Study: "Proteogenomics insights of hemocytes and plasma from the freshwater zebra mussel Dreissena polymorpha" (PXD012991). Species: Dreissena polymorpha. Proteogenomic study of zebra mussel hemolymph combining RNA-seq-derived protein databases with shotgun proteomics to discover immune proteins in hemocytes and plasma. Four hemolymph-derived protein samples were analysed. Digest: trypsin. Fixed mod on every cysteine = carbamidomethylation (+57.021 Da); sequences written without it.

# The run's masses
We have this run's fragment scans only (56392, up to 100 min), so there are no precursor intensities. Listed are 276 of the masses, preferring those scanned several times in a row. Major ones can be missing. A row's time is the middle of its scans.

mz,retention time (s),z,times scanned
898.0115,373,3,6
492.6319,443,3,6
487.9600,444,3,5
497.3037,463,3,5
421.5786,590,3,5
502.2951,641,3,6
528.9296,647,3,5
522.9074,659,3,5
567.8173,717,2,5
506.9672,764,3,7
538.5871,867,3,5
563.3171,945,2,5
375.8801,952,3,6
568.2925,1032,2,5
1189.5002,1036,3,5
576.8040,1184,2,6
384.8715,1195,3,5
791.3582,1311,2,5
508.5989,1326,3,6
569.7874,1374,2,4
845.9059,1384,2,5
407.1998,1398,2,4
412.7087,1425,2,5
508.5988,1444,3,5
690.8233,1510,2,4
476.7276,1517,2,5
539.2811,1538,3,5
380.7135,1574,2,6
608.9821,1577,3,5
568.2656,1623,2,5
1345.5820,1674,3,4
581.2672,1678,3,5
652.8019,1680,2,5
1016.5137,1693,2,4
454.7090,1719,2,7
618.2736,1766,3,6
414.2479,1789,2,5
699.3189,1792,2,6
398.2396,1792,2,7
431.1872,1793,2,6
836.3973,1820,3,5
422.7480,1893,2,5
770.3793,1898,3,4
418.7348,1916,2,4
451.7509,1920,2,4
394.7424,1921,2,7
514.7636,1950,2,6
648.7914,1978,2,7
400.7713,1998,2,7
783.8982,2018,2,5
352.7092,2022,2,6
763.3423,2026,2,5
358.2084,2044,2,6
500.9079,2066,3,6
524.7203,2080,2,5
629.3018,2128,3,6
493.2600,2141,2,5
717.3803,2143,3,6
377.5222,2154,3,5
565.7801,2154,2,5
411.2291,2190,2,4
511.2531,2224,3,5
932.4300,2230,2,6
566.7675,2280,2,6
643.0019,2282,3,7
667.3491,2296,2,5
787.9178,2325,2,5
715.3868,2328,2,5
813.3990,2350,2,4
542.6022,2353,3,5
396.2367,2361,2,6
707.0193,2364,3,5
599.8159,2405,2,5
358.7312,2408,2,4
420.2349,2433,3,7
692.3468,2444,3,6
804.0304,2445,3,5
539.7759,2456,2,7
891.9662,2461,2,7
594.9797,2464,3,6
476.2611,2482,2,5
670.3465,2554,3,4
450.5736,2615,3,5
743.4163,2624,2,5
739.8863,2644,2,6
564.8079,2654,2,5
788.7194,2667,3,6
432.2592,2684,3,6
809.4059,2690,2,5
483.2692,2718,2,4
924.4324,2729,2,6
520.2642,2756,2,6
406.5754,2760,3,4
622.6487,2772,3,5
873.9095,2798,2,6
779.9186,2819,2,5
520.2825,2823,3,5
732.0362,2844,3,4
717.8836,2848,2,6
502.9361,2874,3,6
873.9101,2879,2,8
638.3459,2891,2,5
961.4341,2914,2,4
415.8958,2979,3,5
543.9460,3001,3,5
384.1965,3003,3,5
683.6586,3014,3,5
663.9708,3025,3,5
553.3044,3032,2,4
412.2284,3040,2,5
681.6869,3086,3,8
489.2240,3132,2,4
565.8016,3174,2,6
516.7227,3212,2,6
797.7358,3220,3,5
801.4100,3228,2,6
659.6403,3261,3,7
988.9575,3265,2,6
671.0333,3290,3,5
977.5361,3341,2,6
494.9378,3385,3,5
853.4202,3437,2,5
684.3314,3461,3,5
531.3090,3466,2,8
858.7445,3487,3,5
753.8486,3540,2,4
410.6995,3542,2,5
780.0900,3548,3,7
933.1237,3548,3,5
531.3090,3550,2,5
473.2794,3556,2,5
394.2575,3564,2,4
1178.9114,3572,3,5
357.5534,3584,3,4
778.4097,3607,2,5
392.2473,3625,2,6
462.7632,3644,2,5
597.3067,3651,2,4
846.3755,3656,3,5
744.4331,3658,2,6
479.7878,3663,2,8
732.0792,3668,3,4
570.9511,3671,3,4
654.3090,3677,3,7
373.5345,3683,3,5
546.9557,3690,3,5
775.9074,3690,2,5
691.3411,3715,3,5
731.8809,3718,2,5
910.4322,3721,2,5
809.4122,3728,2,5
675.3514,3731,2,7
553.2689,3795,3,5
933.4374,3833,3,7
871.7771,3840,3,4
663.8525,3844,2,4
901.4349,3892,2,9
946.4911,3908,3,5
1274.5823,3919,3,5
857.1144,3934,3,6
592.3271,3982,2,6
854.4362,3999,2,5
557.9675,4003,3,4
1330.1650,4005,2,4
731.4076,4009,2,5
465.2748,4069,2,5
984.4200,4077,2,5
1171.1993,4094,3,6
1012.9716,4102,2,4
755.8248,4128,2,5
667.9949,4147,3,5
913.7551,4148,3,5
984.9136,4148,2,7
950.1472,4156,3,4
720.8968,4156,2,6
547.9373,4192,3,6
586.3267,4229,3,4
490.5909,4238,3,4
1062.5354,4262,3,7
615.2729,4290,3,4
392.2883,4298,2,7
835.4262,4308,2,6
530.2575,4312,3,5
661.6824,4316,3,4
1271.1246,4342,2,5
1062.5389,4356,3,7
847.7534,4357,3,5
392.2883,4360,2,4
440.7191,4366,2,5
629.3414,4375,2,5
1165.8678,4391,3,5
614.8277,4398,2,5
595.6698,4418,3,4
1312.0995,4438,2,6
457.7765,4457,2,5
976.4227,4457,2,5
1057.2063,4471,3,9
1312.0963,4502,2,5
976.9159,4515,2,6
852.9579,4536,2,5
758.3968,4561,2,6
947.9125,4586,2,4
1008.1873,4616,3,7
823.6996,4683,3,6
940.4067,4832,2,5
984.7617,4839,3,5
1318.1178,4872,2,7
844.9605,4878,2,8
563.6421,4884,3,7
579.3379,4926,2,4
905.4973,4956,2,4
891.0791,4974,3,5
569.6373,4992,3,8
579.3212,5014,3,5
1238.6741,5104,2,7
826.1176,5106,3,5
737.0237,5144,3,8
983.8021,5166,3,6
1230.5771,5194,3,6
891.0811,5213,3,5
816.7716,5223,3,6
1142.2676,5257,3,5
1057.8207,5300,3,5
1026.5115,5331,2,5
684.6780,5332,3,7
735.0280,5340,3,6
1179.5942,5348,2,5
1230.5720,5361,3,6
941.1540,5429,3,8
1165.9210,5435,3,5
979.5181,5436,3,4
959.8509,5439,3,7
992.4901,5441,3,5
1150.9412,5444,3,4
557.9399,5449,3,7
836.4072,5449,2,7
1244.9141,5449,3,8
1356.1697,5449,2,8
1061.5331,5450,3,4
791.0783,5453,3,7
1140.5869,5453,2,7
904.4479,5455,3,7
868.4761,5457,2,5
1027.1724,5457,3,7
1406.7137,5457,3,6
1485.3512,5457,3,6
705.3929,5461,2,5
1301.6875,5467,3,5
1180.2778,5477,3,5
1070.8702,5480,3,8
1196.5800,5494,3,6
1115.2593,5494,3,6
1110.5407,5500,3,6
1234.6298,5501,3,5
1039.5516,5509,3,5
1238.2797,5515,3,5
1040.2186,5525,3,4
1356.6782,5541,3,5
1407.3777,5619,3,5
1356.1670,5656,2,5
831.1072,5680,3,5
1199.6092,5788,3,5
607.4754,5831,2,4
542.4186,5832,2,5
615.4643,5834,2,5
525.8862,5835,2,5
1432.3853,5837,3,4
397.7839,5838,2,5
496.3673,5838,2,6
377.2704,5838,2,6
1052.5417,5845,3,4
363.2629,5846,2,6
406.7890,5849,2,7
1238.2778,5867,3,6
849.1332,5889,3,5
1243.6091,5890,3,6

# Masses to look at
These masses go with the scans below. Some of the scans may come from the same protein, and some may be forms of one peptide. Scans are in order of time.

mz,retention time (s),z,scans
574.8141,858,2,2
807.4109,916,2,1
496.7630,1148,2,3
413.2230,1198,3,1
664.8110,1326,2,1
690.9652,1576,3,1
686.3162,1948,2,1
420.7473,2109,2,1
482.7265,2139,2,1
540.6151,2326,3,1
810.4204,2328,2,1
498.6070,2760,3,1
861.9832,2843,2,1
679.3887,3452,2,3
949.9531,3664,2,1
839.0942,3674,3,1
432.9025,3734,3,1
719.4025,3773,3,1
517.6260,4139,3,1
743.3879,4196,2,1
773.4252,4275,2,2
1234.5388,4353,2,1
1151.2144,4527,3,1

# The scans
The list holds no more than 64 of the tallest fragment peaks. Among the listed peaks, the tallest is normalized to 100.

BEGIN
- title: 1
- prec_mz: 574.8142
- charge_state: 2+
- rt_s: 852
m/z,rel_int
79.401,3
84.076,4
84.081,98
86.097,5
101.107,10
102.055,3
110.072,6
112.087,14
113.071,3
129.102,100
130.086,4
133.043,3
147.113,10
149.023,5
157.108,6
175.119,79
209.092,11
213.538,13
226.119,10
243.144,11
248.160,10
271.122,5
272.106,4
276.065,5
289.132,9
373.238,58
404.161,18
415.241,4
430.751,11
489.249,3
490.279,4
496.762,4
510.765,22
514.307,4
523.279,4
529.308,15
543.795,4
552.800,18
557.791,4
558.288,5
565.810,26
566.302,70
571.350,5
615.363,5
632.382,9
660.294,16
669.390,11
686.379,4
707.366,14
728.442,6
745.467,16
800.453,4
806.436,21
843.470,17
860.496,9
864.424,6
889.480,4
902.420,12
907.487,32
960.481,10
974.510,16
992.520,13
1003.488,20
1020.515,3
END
Sequence: KCDLTVTRR 0.99
Peaks accounted for:
immonium K-17	84.081
immonium L/I	86.097
a1	101.107
immonium R-17	112.087
immonium C(cam)	133.043
y1-18	157.108
y1	175.119
b2-18	271.122
b2-17	272.106
int. CD	276.065
b2	289.132
y6^2+	373.238
b3	404.161
y3-17	415.241
y7^2+	430.751
y8^2+	510.765
y4-17	514.307
parent-18^2+	565.810
parent-17^2+	566.302
y5-17	615.363
y5	632.382
y6-17	728.442
y6	745.467
y7-17	843.470
y7	860.496
b8	974.510
y8-17	1003.488
y8	1020.515

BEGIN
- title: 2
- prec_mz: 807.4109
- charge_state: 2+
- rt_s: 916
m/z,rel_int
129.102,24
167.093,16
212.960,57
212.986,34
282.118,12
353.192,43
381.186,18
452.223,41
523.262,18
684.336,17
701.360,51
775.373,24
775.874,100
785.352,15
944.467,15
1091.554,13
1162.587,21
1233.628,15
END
Sequence: VSGHAAFDKPATNGNK 0.90
Peaks accounted for:
y1-18	129.102
int. SGH	282.118
a4	353.192
b4	381.186
b5	452.223
b6	523.262
y7-17	684.336
y7	701.360
b8	785.352
y9	944.467
y10	1091.554
y11	1162.587
y12	1233.628

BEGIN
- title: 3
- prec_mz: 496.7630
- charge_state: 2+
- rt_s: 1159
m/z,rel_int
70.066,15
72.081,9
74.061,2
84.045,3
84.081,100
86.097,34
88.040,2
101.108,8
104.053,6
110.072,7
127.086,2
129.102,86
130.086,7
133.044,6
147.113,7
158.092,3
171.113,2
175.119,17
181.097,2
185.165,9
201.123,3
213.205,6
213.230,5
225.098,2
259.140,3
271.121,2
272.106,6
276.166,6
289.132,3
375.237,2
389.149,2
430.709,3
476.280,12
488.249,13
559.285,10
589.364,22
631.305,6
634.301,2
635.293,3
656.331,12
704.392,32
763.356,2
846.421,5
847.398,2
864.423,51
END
Relative to scan 1, this peptide measures about 156.10 Da lighter. Recurring here: scan 1's b2 and y1. Moved by the same mass: that scan's y5 to 476.280 (y4 here), y6 to 589.364 (y5 here), y7 to 704.392 (y6 here), y8 to 864.423 (y7 here).
Sequence: KCDLTVTR 0.99
Peaks accounted for:
immonium V	72.081
immonium T	74.061
immonium K-17	84.081
immonium L/I	86.097
immonium D	88.040
a1	101.108
immonium C(cam)	133.044
y1-17	158.092
y1	175.119
int. TV	201.123
y2-17	259.140
b2-18	271.121
b2-17	272.106
y2	276.166
b2	289.132
y3	375.237
int. CDL	389.149
y4	476.280
parent-17^2+	488.249
y5	589.364
y6	704.392
y7-17	847.398
y7	864.423

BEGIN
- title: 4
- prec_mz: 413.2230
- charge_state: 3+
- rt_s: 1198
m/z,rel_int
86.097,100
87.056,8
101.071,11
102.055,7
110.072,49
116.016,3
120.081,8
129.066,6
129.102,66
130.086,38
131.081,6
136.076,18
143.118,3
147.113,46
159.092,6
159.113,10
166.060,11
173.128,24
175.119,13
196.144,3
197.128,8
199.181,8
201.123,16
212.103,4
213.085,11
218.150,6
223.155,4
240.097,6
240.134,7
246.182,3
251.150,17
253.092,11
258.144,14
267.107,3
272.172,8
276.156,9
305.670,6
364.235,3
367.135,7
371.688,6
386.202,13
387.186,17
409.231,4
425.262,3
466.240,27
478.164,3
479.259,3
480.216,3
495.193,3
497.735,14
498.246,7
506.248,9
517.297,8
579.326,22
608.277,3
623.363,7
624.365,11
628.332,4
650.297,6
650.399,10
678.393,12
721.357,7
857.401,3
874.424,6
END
Sequence: IIHDNQLQEK 0.99
Peaks accounted for:
immonium L/I	86.097
immonium N	87.056
immonium Q	101.071
immonium E	102.055
immonium H	110.072
y1-18	129.102
y1-17	130.086
y1	147.113
a2	199.181
int. IH-28	223.155
b4^2+	240.134
int. IH	251.150
int. HD	253.092
y2-18	258.144
y2	276.156
b3	364.235
int. HDN	367.135
y6-17^2+	371.688
y3-18	386.202
y3-17	387.186
b4	479.259
int. IHDN	480.216
int. HDNQ	495.193
y8-17^2+	497.735
y8^2+	506.248
y4	517.297
y5-17	628.332
b6	721.357
y7-17	857.401
y7	874.424

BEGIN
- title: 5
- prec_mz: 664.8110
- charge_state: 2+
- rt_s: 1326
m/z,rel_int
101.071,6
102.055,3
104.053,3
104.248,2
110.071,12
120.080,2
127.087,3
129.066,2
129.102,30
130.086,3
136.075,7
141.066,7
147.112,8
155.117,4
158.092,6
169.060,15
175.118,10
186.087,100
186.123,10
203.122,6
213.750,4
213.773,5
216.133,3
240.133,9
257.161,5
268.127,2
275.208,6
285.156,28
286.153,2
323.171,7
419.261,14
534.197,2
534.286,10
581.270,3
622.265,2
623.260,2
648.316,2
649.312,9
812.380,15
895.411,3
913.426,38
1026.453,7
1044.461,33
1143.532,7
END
Sequence: ANVMTYDDGSKK 0.99
Peaks accounted for:
immonium M	104.053
y1-18	129.102
y1-17	130.086
immonium Y	136.075
y1	147.112
a2	158.092
b2-17	169.060
b2	186.087
int. SK	216.133
a3	257.161
b3-17	268.127
y2	275.208
b3	285.156
y4	419.261
y5	534.286
y6	649.312
y7	812.380
y8-18	895.411
y8	913.426
y9-18	1026.453
y9	1044.461
y10	1143.532

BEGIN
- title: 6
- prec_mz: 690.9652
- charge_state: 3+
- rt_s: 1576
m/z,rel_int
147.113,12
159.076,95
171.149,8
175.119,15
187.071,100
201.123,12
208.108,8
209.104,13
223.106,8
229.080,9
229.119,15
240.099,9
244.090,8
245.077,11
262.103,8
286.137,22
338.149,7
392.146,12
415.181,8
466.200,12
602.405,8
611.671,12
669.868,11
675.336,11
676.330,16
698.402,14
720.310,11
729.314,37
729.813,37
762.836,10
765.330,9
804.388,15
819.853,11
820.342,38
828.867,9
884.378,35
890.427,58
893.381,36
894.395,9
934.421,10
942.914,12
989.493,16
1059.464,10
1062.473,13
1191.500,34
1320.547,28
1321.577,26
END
Sequence: DAVEQAHEEEEEREKQD 0.99
Peaks accounted for:
a2	159.076
b2	187.071
int. VE-28	201.123
int. AH	209.104
int. VE	229.119
y2-18	244.090
y2-17	245.077
y2	262.103
b3	286.137
b4	415.181
int. EQAH	466.200
y5	675.336
y11-18^2+	720.310
y11^2+	729.314
y11^2+ 13C	729.813
y6	804.388
y13-18^2+	819.853
y13-17^2+	820.342
y13^2+	828.867
y14-18^2+	884.378
y14^2+	893.381
y15^2+	942.914
y8	1062.473
y9	1191.500
y10	1320.547

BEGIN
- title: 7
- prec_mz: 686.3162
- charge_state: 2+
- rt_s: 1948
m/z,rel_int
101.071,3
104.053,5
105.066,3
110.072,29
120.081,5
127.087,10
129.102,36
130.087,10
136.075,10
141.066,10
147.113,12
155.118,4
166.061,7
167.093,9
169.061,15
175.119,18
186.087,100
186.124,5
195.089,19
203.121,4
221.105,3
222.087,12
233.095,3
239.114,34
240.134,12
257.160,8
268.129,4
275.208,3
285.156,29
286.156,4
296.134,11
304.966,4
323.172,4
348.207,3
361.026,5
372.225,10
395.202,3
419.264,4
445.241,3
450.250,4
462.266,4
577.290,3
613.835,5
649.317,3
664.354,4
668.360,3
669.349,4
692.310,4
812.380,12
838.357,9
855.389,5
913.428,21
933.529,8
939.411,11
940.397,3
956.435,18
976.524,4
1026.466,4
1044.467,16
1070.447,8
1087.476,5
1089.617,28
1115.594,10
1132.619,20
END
Sequence: ANVMTYDDGSK[Carbamyl]K 0.45
Peaks accounted for:
immonium M	104.053
y1-18	129.102
y1-17	130.087
immonium Y	136.075
y1	147.113
b2-17	169.061
b2	186.087
a3	257.160
b3-17	268.129
b3	285.156
y4-17	445.241
y4	462.266
y5	577.290
y7-17	838.357
y7	855.389
y8-17	939.411
y8	956.435
y9-17	1070.447
y9	1087.476

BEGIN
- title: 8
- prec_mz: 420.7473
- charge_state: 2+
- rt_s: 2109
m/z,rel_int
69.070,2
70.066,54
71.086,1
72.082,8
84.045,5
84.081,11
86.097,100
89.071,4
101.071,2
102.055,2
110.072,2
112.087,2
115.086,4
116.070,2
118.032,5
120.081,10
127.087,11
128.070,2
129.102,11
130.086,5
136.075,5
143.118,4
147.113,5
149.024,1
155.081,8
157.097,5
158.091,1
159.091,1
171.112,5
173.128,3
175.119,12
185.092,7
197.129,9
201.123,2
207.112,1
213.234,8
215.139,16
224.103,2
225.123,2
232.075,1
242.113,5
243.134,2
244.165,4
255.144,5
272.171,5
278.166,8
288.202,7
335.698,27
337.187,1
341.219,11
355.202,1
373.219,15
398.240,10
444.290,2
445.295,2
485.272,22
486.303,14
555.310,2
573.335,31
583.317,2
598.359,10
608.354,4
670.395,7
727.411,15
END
Sequence: IGPSITPR 0.90
Peaks accounted for:
immonium P	70.066
immonium L/I	86.097
immonium R-17	112.087
int. GP-28	127.087
a2	143.118
int. GP	155.081
int. PS-28	157.097
y1-17	158.091
b2	171.112
int. SI-28	173.128
y1	175.119
int. PS	185.092
int. IT-18	197.129
int. SI	201.123
int. IT	215.139
int. GPS-18	224.103
int. GPS	242.113
y2-17	255.144
y2	272.171
y5-18^2+	278.166
y6^2+	335.698
b4-18	337.187
y3	373.219
y4	486.303
y5	573.335
y6	670.395
y7	727.411

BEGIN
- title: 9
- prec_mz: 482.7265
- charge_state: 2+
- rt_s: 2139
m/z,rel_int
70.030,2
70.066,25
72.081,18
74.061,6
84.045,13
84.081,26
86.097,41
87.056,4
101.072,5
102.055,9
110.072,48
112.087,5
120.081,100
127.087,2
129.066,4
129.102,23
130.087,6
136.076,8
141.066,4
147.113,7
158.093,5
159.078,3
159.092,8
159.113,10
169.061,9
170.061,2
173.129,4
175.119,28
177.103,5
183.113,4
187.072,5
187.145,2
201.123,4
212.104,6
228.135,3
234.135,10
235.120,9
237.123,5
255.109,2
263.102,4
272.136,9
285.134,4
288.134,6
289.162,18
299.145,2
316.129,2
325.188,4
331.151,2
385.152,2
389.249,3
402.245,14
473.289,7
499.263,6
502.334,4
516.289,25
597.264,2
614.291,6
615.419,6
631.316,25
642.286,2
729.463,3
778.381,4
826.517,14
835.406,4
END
Sequence: EGFDNLNR 0.99
Peaks accounted for:
immonium E-18	84.045
immonium L/I	86.097
immonium N	87.056
a1	102.055
immonium R-17	112.087
immonium F	120.081
y1-17	158.093
a2	159.078
b2-18	169.061
y1	175.119
b2	187.072
int. NL	228.135
int. FD	263.102
y2-17	272.136
y2	289.162
b3-18	316.129
y3	402.245
y4-17	499.263
y4	516.289
y5-17	614.291
y5	631.316
y6	778.381
y7	835.406

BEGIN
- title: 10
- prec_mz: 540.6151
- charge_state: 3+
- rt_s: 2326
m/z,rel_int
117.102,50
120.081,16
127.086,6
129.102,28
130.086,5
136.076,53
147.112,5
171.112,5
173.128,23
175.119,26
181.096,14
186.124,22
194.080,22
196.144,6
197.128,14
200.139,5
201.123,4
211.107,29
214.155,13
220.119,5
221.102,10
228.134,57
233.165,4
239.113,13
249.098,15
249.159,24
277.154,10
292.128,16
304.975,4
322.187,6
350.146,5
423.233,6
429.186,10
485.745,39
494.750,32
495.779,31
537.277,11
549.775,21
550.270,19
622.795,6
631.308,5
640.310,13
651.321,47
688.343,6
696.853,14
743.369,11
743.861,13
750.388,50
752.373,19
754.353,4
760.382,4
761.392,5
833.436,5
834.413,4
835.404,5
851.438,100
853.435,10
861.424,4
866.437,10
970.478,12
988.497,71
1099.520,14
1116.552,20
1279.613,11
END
Sequence: VQIYQHTVNNTFR 0.99
Peaks accounted for:
immonium F	120.081
immonium Y	136.076
int. TV-28	173.128
y1	175.119
a2	200.139
int. TV	201.123
b2-17	211.107
int. HT-18	221.102
b2	228.134
int. HT	239.113
int. IY-28	249.159
int. IY	277.154
int. YQ	292.128
y2	322.187
y3	423.233
int. YQH	429.186
y8-18^2+	485.745
y8^2+	494.750
y4	537.277
y9-18^2+	549.775
y9-17^2+	550.270
y10-18^2+	631.308
y10^2+	640.310
y5	651.321
y11-17^2+	688.343
y11^2+	696.853
y6	750.388
b6-17	752.373
y7-17	834.413
y7	851.438
y8-18	970.478
y8	988.497
y9-17	1099.520
y9	1116.552
y10	1279.613

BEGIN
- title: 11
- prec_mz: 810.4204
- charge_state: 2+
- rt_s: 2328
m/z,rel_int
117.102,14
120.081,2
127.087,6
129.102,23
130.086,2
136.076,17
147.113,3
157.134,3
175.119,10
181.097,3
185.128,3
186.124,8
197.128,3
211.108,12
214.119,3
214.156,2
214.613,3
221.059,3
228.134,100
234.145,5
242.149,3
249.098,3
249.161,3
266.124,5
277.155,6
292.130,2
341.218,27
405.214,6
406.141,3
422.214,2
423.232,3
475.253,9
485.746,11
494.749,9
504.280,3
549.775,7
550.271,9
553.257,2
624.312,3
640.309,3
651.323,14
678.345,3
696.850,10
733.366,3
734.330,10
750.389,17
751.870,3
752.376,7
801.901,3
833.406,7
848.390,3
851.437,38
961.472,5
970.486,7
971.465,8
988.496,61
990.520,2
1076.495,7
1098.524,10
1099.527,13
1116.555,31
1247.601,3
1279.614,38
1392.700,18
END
The same neutral mass as scan 10, in a different charge state and at about the same time. Recurring here: that scan's y6, y7, y8, y8^2+, y9, y10, y10^2+ and y11^2+.
Sequence: VQIYQHTVNNTFR 0.99
Peaks accounted for:
immonium F	120.081
immonium Y	136.076
y1	175.119
int. VN-28	186.124
b2-17	211.108
int. VN	214.119
int. QI-28	214.156
b2	228.134
int. QI	242.149
int. IY-28	249.161
int. QH	266.124
int. IY	277.155
int. YQ	292.130
b3	341.218
int. QIY	405.214
y3	423.232
y8-18^2+	485.746
y8^2+	494.749
b4	504.280
y9-18^2+	549.775
y9-17^2+	550.271
y10^2+	640.309
y5	651.323
y11^2+	696.850
y6-17	733.366
y6	750.389
y12-18^2+	751.870
b6-17	752.376
parent-17^2+	801.901
y7	851.437
y8-18	970.486
y8-17	971.465
y8	988.496
y9-17	1099.527
y9	1116.555
y10	1279.614
y11	1392.700

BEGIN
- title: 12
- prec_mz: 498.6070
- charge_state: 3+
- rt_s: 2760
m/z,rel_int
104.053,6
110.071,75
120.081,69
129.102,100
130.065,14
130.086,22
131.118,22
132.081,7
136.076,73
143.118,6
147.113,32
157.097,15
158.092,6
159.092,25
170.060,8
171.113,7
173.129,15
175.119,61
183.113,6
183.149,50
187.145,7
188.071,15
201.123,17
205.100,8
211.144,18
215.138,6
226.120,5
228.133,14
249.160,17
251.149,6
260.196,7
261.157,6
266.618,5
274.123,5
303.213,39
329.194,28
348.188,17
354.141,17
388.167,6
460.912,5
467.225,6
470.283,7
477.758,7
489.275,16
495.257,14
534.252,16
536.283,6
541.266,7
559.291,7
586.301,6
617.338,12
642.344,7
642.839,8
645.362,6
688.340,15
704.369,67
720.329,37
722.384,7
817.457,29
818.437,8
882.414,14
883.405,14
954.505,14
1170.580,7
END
Sequence: IPITDHLSQNLSR 0.99
Peaks accounted for:
immonium H	110.071
y1-17	158.092
y1	175.119
a2	183.149
b2	211.144
int. TDH	354.141
y12^3+	460.912
int. ITDH	467.225
y8^2+	477.758
y4	489.275
y5	617.338
y11^2+	642.344
y6	704.369
y7	817.457
y8	954.505
y10	1170.580

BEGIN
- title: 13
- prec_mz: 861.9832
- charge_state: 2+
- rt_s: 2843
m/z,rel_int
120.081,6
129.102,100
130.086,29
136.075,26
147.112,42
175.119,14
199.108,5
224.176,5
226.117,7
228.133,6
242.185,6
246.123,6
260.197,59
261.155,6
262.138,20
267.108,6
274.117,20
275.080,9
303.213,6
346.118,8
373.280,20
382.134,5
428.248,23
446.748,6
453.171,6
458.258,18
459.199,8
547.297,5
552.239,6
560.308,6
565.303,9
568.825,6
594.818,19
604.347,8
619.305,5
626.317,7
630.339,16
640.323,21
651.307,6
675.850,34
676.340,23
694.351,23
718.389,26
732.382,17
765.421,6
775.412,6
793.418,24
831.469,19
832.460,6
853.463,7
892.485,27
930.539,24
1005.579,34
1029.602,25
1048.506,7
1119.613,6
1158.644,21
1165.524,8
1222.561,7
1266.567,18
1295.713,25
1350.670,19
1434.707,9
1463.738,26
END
Sequence: KLADHEVVINCAILK 0.99
Peaks accounted for:
y1-18	129.102
y1-17	130.086
y1	147.112
b2-18	224.176
int. IN	228.133
b2	242.185
y2	260.197
int. HE	267.108
int. NC	275.080
int. NCA	346.118
y3	373.280
int. DHE	382.134
b4	428.248
b8^2+	446.748
int. ADHE	453.171
int. INCA	459.199
b5-18	547.297
b10^2+	560.308
b5	565.303
y5	604.347
b11^2+	640.323
b12^2+	675.850
b6-18	676.340
b6	694.351
y6	718.389
b13^2+	732.382
a7	765.421
b7-18	775.412
b7	793.418
y7	831.469
parent-17^2+	853.463
b8	892.485
y8	930.539
b9	1005.579
y9	1029.602
b10	1119.613
y10	1158.644
y11	1295.713
b12	1350.670

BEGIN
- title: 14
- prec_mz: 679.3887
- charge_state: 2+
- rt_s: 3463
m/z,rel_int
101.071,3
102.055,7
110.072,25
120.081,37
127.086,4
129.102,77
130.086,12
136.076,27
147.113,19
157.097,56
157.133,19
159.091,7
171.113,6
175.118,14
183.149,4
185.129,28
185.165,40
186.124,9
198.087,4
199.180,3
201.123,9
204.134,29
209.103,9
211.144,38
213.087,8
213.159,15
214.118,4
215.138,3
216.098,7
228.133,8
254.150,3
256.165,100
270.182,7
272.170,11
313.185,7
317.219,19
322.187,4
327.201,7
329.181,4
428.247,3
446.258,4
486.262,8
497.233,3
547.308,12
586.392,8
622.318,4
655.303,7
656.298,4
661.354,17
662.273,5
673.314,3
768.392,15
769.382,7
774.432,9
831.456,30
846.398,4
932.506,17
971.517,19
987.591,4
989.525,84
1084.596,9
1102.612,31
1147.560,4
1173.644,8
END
Sequence: GVVIGTGLNTEIGK 0.99
Peaks accounted for:
immonium E	102.055
a2	129.102
y1-17	130.086
y1	147.113
b2	157.097
int. IG	171.113
int. VI-28	185.165
y2-18	186.124
int. NT-18	198.087
y2	204.134
int. VI	213.159
int. NT	216.098
int. LN	228.133
b3	256.165
int. VIG	270.182
y3	317.219
int. LNT	329.181
y4-18	428.247
y4	446.258
y10-18^2+	486.262
y5	547.308
y6	661.354
y7	774.432
y8	831.456
y9	932.506
y10-18	971.517
y10	989.525
y11-18	1084.596
y11	1102.612

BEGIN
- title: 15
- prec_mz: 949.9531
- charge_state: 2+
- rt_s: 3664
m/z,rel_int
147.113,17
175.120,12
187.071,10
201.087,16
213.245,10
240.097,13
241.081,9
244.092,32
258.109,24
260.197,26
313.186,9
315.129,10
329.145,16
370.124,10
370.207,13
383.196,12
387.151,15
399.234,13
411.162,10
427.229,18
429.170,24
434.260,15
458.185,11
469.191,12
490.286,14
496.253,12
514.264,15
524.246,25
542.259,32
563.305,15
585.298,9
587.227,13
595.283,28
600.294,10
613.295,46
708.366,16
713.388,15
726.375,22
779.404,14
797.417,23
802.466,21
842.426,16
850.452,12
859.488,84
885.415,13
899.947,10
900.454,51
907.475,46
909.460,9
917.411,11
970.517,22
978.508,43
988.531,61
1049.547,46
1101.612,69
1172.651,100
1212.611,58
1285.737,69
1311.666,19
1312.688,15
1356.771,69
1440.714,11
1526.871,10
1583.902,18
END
Sequence: AEQEEVYAAGSSIESSLK at M+1 0.99
Peaks accounted for:
y1	147.113
b2	201.087
y2	260.197
b3	329.145
int. EQE	387.151
y4	434.260
b4	458.185
y5	563.305
b5	587.227
y8	850.452
y9	907.475
y10	978.508
y11	1049.547
y12	1212.611
y13	1311.666
y14	1440.714

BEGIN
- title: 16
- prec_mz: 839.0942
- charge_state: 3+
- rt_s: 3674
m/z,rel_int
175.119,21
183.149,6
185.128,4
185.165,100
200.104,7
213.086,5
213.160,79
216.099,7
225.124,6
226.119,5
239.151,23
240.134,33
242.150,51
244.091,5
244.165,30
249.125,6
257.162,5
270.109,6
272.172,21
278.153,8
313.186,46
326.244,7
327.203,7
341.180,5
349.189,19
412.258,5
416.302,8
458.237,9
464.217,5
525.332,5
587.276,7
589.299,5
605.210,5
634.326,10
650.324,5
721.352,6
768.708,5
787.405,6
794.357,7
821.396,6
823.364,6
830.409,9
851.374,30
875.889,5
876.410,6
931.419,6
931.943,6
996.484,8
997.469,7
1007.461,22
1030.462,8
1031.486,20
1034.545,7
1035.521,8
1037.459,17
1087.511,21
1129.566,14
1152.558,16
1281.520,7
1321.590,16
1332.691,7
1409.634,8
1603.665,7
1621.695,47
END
Sequence: IVLQAIQKPDKDEWGCGLDAMK 0.99
Peaks accounted for:
int. AI	185.128
a2	185.165
int. QA	200.104
int. PD	213.086
b2	213.160
int. LQ	242.150
int. QK	257.162
y2	278.153
int. LQA	313.186
b3	326.244
int. KPD	341.180
y3	349.189
int. VLQA	412.258
y4	464.217
b5	525.332
y6	634.326
y7	794.357
y8	851.374
y18^2+	1031.486
y9	1037.459
y11	1281.520
y12	1409.634
y14-18	1603.665
y14	1621.695

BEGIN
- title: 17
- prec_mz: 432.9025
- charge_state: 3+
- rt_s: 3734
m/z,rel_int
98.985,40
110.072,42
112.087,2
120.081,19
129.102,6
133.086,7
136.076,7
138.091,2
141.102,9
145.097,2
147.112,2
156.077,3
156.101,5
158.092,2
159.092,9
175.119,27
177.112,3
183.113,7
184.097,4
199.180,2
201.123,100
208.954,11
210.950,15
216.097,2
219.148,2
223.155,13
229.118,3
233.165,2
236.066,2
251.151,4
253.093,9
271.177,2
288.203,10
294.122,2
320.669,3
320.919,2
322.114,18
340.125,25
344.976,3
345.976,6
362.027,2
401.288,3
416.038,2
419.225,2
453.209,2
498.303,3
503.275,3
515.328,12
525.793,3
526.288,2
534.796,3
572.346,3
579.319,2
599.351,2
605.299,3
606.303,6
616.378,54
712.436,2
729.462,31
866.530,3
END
Sequence: DLSDHITNLIR 0.99
Peaks accounted for:
immonium H	110.072
immonium R-17	112.087
y1-17	158.092
y1	175.119
a2	201.123
int. TN	216.097
int. HI-28	223.155
b2	229.118
int. HI	251.151
int. DH	253.093
y2-17	271.177
y2	288.203
int. SDH-18	322.114
int. SDH	340.125
y3	401.288
int. LSDH	453.209
y4-17	498.303
y4	515.328
y9-18^2+	525.793
y9^2+	534.796
y5-17	599.351
y5	616.378
y6-17	712.436
y6	729.462
y7	866.530

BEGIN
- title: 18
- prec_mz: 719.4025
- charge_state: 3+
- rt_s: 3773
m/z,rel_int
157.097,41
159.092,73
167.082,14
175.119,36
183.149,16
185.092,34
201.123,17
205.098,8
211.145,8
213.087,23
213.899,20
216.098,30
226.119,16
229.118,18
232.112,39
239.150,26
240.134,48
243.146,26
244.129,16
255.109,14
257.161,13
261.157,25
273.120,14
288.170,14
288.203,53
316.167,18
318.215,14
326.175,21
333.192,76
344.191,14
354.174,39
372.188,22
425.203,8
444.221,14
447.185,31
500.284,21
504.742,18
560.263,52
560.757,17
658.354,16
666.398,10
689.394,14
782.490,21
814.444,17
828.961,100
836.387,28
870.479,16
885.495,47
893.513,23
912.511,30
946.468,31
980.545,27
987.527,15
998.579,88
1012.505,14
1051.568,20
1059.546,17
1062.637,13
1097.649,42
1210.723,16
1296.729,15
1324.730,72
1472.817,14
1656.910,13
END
Sequence: VGSQKPSFDLVIARPVEWK 0.99
Peaks accounted for:
b2	157.097
immonium W	159.092
int. PS-18	167.082
int. PS	185.092
int. DL-28	201.123
int. SQ	216.098
b3-18	226.119
int. DL	229.118
b3	244.129
int. GSQ-18	255.109
int. QK	257.161
int. GSQ	273.120
y2-17	316.167
y2	333.192
a4	344.191
b4-18	354.174
b4	372.188
y3-18	444.221
int. PSFD	447.185
b5	500.284
y5	658.354
y14^2+	828.961
y7	885.495
b17^2+	912.511
b9	946.468
y8	998.579
b10	1059.546
y9	1097.649
y10	1210.723
b13-18	1324.730
y12	1472.817
y14	1656.910

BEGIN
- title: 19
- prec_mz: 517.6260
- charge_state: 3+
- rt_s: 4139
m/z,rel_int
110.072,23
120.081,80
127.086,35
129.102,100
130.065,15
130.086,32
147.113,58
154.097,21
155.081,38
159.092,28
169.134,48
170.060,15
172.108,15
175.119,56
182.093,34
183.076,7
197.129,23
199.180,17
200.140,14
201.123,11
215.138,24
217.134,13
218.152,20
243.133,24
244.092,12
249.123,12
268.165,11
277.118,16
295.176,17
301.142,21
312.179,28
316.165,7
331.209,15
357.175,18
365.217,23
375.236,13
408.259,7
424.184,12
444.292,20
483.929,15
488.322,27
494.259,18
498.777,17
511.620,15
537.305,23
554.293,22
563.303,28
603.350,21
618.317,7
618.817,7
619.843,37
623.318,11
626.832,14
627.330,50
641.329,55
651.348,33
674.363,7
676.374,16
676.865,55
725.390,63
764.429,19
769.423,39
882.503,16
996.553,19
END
Sequence: QAILENLKFEFAK 0.99
Peaks accounted for:
immonium F	120.081
y1-18	129.102
y1-17	130.086
y1	147.113
a2	172.108
b2-18	182.093
b2-17	183.076
y2-18	200.140
y2-17	201.123
int. LE-28	215.138
y2	218.152
int. LE	243.133
int. EN	244.092
int. FE-28	249.123
int. FE	277.118
b3-18	295.176
int. LEN	357.175
y3	365.217
b4-18	408.259
int. FEF	424.184
y4	494.259
y8^2+	498.777
parent-18^3+	511.620
b5-18	537.305
y9-18^2+	554.293
y9^2+	563.303
y10^2+	619.843
y5-18	623.318
y5	641.329
b6-18	651.348
y11^2+	676.374
b7-18	764.429
y6	769.423
y7	882.503
y8	996.553

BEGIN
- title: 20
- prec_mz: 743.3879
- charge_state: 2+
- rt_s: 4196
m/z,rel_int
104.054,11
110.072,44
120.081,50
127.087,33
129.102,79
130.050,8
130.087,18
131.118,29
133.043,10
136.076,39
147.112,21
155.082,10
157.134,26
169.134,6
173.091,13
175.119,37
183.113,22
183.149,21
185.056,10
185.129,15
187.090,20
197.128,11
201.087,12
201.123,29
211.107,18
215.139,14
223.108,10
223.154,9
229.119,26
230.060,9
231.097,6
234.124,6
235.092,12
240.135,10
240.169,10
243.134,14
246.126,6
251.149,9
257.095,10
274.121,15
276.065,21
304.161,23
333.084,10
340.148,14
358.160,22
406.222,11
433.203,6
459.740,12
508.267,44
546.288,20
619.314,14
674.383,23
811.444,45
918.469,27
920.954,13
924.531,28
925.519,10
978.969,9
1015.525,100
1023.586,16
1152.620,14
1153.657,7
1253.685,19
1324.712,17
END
Sequence: EVELPPVSSEIMR 0.90
Peaks accounted for:
immonium M	104.054
y1	175.119
a2	201.123
b2-18	211.107
b2	229.119
b3-18	340.148
b3	358.160
y8^2+	459.740
y9^2+	508.267
y8	918.469
y9	1015.525

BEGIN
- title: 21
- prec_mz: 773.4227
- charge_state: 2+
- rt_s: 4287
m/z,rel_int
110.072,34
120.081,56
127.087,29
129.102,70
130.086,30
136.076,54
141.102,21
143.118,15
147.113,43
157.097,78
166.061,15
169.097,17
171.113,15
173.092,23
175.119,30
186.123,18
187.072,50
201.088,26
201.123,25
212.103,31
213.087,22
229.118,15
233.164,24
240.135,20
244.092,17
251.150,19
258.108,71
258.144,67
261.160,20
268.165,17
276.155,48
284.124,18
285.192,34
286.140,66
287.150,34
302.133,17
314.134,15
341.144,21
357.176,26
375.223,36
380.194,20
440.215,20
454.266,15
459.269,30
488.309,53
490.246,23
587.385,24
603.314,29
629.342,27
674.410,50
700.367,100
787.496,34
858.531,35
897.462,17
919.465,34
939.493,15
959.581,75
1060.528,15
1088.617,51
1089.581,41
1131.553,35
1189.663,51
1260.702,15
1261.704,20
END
Sequence: VGEATETALSVLVEK 0.99
Peaks accounted for:
a2	129.102
y1-17	130.086
y1	147.113
b2	157.097
int. AT	173.092
int. GE	187.072
int. EA	201.088
int. LS	201.123
int. VE	229.118
int. GEA	258.108
a3	258.144
y2	276.155
int. EAT-18	284.124
b3	286.140
int. EAT	302.133
b4	357.176
y3	375.223
b5-18	440.215
y4	488.309
y6	674.410
y7	787.496
y8	858.531
y9	959.581
y10	1088.617
y11	1189.663
y12	1260.702
y12 13C	1261.704
Likely also present: FRIPDITMDINGR/2 at m/z 774.40, with y1 175.119, y4 459.269, b5 629.342, y8 919.465, y10 1131.553

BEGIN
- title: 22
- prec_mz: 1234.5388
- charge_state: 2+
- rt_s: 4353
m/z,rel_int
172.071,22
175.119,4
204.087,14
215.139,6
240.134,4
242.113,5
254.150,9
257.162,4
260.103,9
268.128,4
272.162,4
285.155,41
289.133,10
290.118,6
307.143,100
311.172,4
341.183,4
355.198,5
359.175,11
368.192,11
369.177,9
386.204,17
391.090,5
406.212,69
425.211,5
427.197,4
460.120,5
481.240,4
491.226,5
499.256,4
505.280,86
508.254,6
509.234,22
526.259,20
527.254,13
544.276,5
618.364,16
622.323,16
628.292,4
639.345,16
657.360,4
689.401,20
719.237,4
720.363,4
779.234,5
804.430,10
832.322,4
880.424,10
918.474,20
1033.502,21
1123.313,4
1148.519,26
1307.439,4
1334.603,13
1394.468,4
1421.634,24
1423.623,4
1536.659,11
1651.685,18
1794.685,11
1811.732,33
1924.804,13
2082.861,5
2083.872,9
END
Sequence: NGLTGTICDDSWDDNDAIVVCK 0.99
Peaks accounted for:
b2	172.071
int. LT	215.139
int. GLT-18	254.150
a3	257.162
b3-17	268.128
int. GLT	272.162
b3	285.155
y2-18	289.133
y2-17	290.118
y2	307.143
int. VVC	359.175
b4-18	368.192
b4-17	369.177
b4	386.204
int. CDD	391.090
y3	406.212
b5-18	425.211
y4	505.280
b6-18	526.259
b6	544.276
y5	618.364
b7-18	639.345
b7	657.360
y6	689.401
y7	804.430
y8	918.474
y9	1033.502
y10	1148.519
y11	1334.603
y12	1421.634
y13	1536.659
y14	1651.685
y15-17	1794.685
y15	1811.732
y16	1924.804
y18	2082.861
y18 13C	2083.872

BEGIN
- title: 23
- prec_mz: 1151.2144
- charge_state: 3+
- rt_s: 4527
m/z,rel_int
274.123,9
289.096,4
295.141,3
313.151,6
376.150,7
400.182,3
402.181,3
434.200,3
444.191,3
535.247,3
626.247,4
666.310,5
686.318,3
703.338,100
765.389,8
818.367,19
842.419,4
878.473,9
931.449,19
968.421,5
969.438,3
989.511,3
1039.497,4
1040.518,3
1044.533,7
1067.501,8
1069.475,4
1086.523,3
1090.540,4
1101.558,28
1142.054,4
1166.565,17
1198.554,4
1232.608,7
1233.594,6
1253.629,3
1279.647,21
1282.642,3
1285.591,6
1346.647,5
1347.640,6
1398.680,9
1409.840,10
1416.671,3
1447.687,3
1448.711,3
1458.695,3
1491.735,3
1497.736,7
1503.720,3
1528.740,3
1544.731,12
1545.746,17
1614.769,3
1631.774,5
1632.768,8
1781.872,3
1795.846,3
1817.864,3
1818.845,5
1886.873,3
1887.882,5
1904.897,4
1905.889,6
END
Sequence: unknown

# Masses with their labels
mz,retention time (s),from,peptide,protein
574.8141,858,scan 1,KCDLTVTRR,Secreted protein (A0A9D4RNV3)
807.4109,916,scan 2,VSGHAAFDKPATNGNK,WH1 domain-containing protein (A0A9D4KVA4)
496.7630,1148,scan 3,KCDLTVTR,Secreted protein (A0A9D4RNV3)
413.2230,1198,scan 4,IIHDNQLQEK,Uncharacterized protein (A0A9D4JRB3)
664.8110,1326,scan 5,ANVMTYDDGSKK,WH1 domain-containing protein (A0A9D4KVA4)
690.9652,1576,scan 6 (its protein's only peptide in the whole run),DAVEQAHEEEEEREKQD,Uncharacterized protein (A0A9D4MTP1) (rests on one peptide)
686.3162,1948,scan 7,ANVMTYDDGSK[Carbamyl]K (only a guess),"WH1 domain-containing protein (A0A9D4KVA4), if the peptide is right"
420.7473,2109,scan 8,IGPSITPR,Ubiquitin-like domain-containing protein (A0A9D4G7K9)
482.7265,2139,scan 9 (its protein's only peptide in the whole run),EGFDNLNR,Secreted protein (A0A9D4F5P2) (rests on one peptide)
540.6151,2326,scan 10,VQIYQHTVNNTFR,WH1 domain-containing protein (A0A9D4KVA4)
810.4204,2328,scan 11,VQIYQHTVNNTFR,WH1 domain-containing protein (A0A9D4KVA4)
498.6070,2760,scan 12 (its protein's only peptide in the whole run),IPITDHLSQNLSR,Dual specificity protein phosphatase (A0A9D4GPY4) (rests on one peptide)
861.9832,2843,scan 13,KLADHEVVINCAILK,WH1 domain-containing protein (A0A9D4KVA4)
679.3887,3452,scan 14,GVVIGTGLNTEIGK,P-type Ca(2+) transporter (A0A9D4N6R8)
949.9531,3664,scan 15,AEQEEVYAAGSSIESSLK at M+1,Ubiquitin-like domain-containing protein (A0A9D4G7K9)
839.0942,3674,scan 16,IVLQAIQKPDKDEWGCGLDAMK,Ferritin (A0A9D4KAD2)
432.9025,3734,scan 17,DLSDHITNLIR,Ferritin (A0A9D4KAD2)
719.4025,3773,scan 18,VGSQKPSFDLVIARPVEWK,Uncharacterized protein (A0A9D4JRB3)
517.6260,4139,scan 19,QAILENLKFEFAK,Uncharacterized protein (A0A9D4JRB3)
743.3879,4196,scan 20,EVELPPVSSEIMR,Uncharacterized protein (A0A9D4JRB3)
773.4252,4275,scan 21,VGEATETALSVLVEK,P-type Ca(2+) transporter (A0A9D4N6R8)
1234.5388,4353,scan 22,NGLTGTICDDSWDDNDAIVVCK,SRCR domain-containing protein (A0A9D4LTW9)
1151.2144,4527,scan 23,unassigned,-

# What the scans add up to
- Scans 1 and 3: 2 peptides of Secreted protein (DPMN_039099, A0A9D4RNV3). These scans cover residues 56-64 of its 150 residues.
- Scans 2, 5, 10, 11 and 13: 4 peptides of WH1 domain-containing protein (DPMN_088848, A0A9D4KVA4). These scans cover residues 11-22, 35-47, 52-66 and 344-359 of its 469 residues. Scan 7 may belong here too.
- Scans 4, 18, 19 and 20: 4 peptides of Uncharacterized protein (DPMN_118691, A0A9D4JRB3). These scans cover residues 42-54, 118-127, 159-177 and 346-358 of its 626 residues.
- Scans 8 and 15: 2 peptides of Ubiquitin-like domain-containing protein (DPMN_138656, A0A9D4G7K9). These scans cover residues 257-274 and 354-361 of its 591 residues.
- Scans 14 and 21: 2 peptides of P-type Ca(2+) transporter (DPMN_011761, A0A9D4N6R8). These scans cover residues 148-161 and 341-355 of its 903 residues.
- Scans 16 and 17: 2 peptides of Ferritin (DPMN_109292, A0A9D4KAD2). These scans cover residues 78-99 and 145-155 of its 171 residues.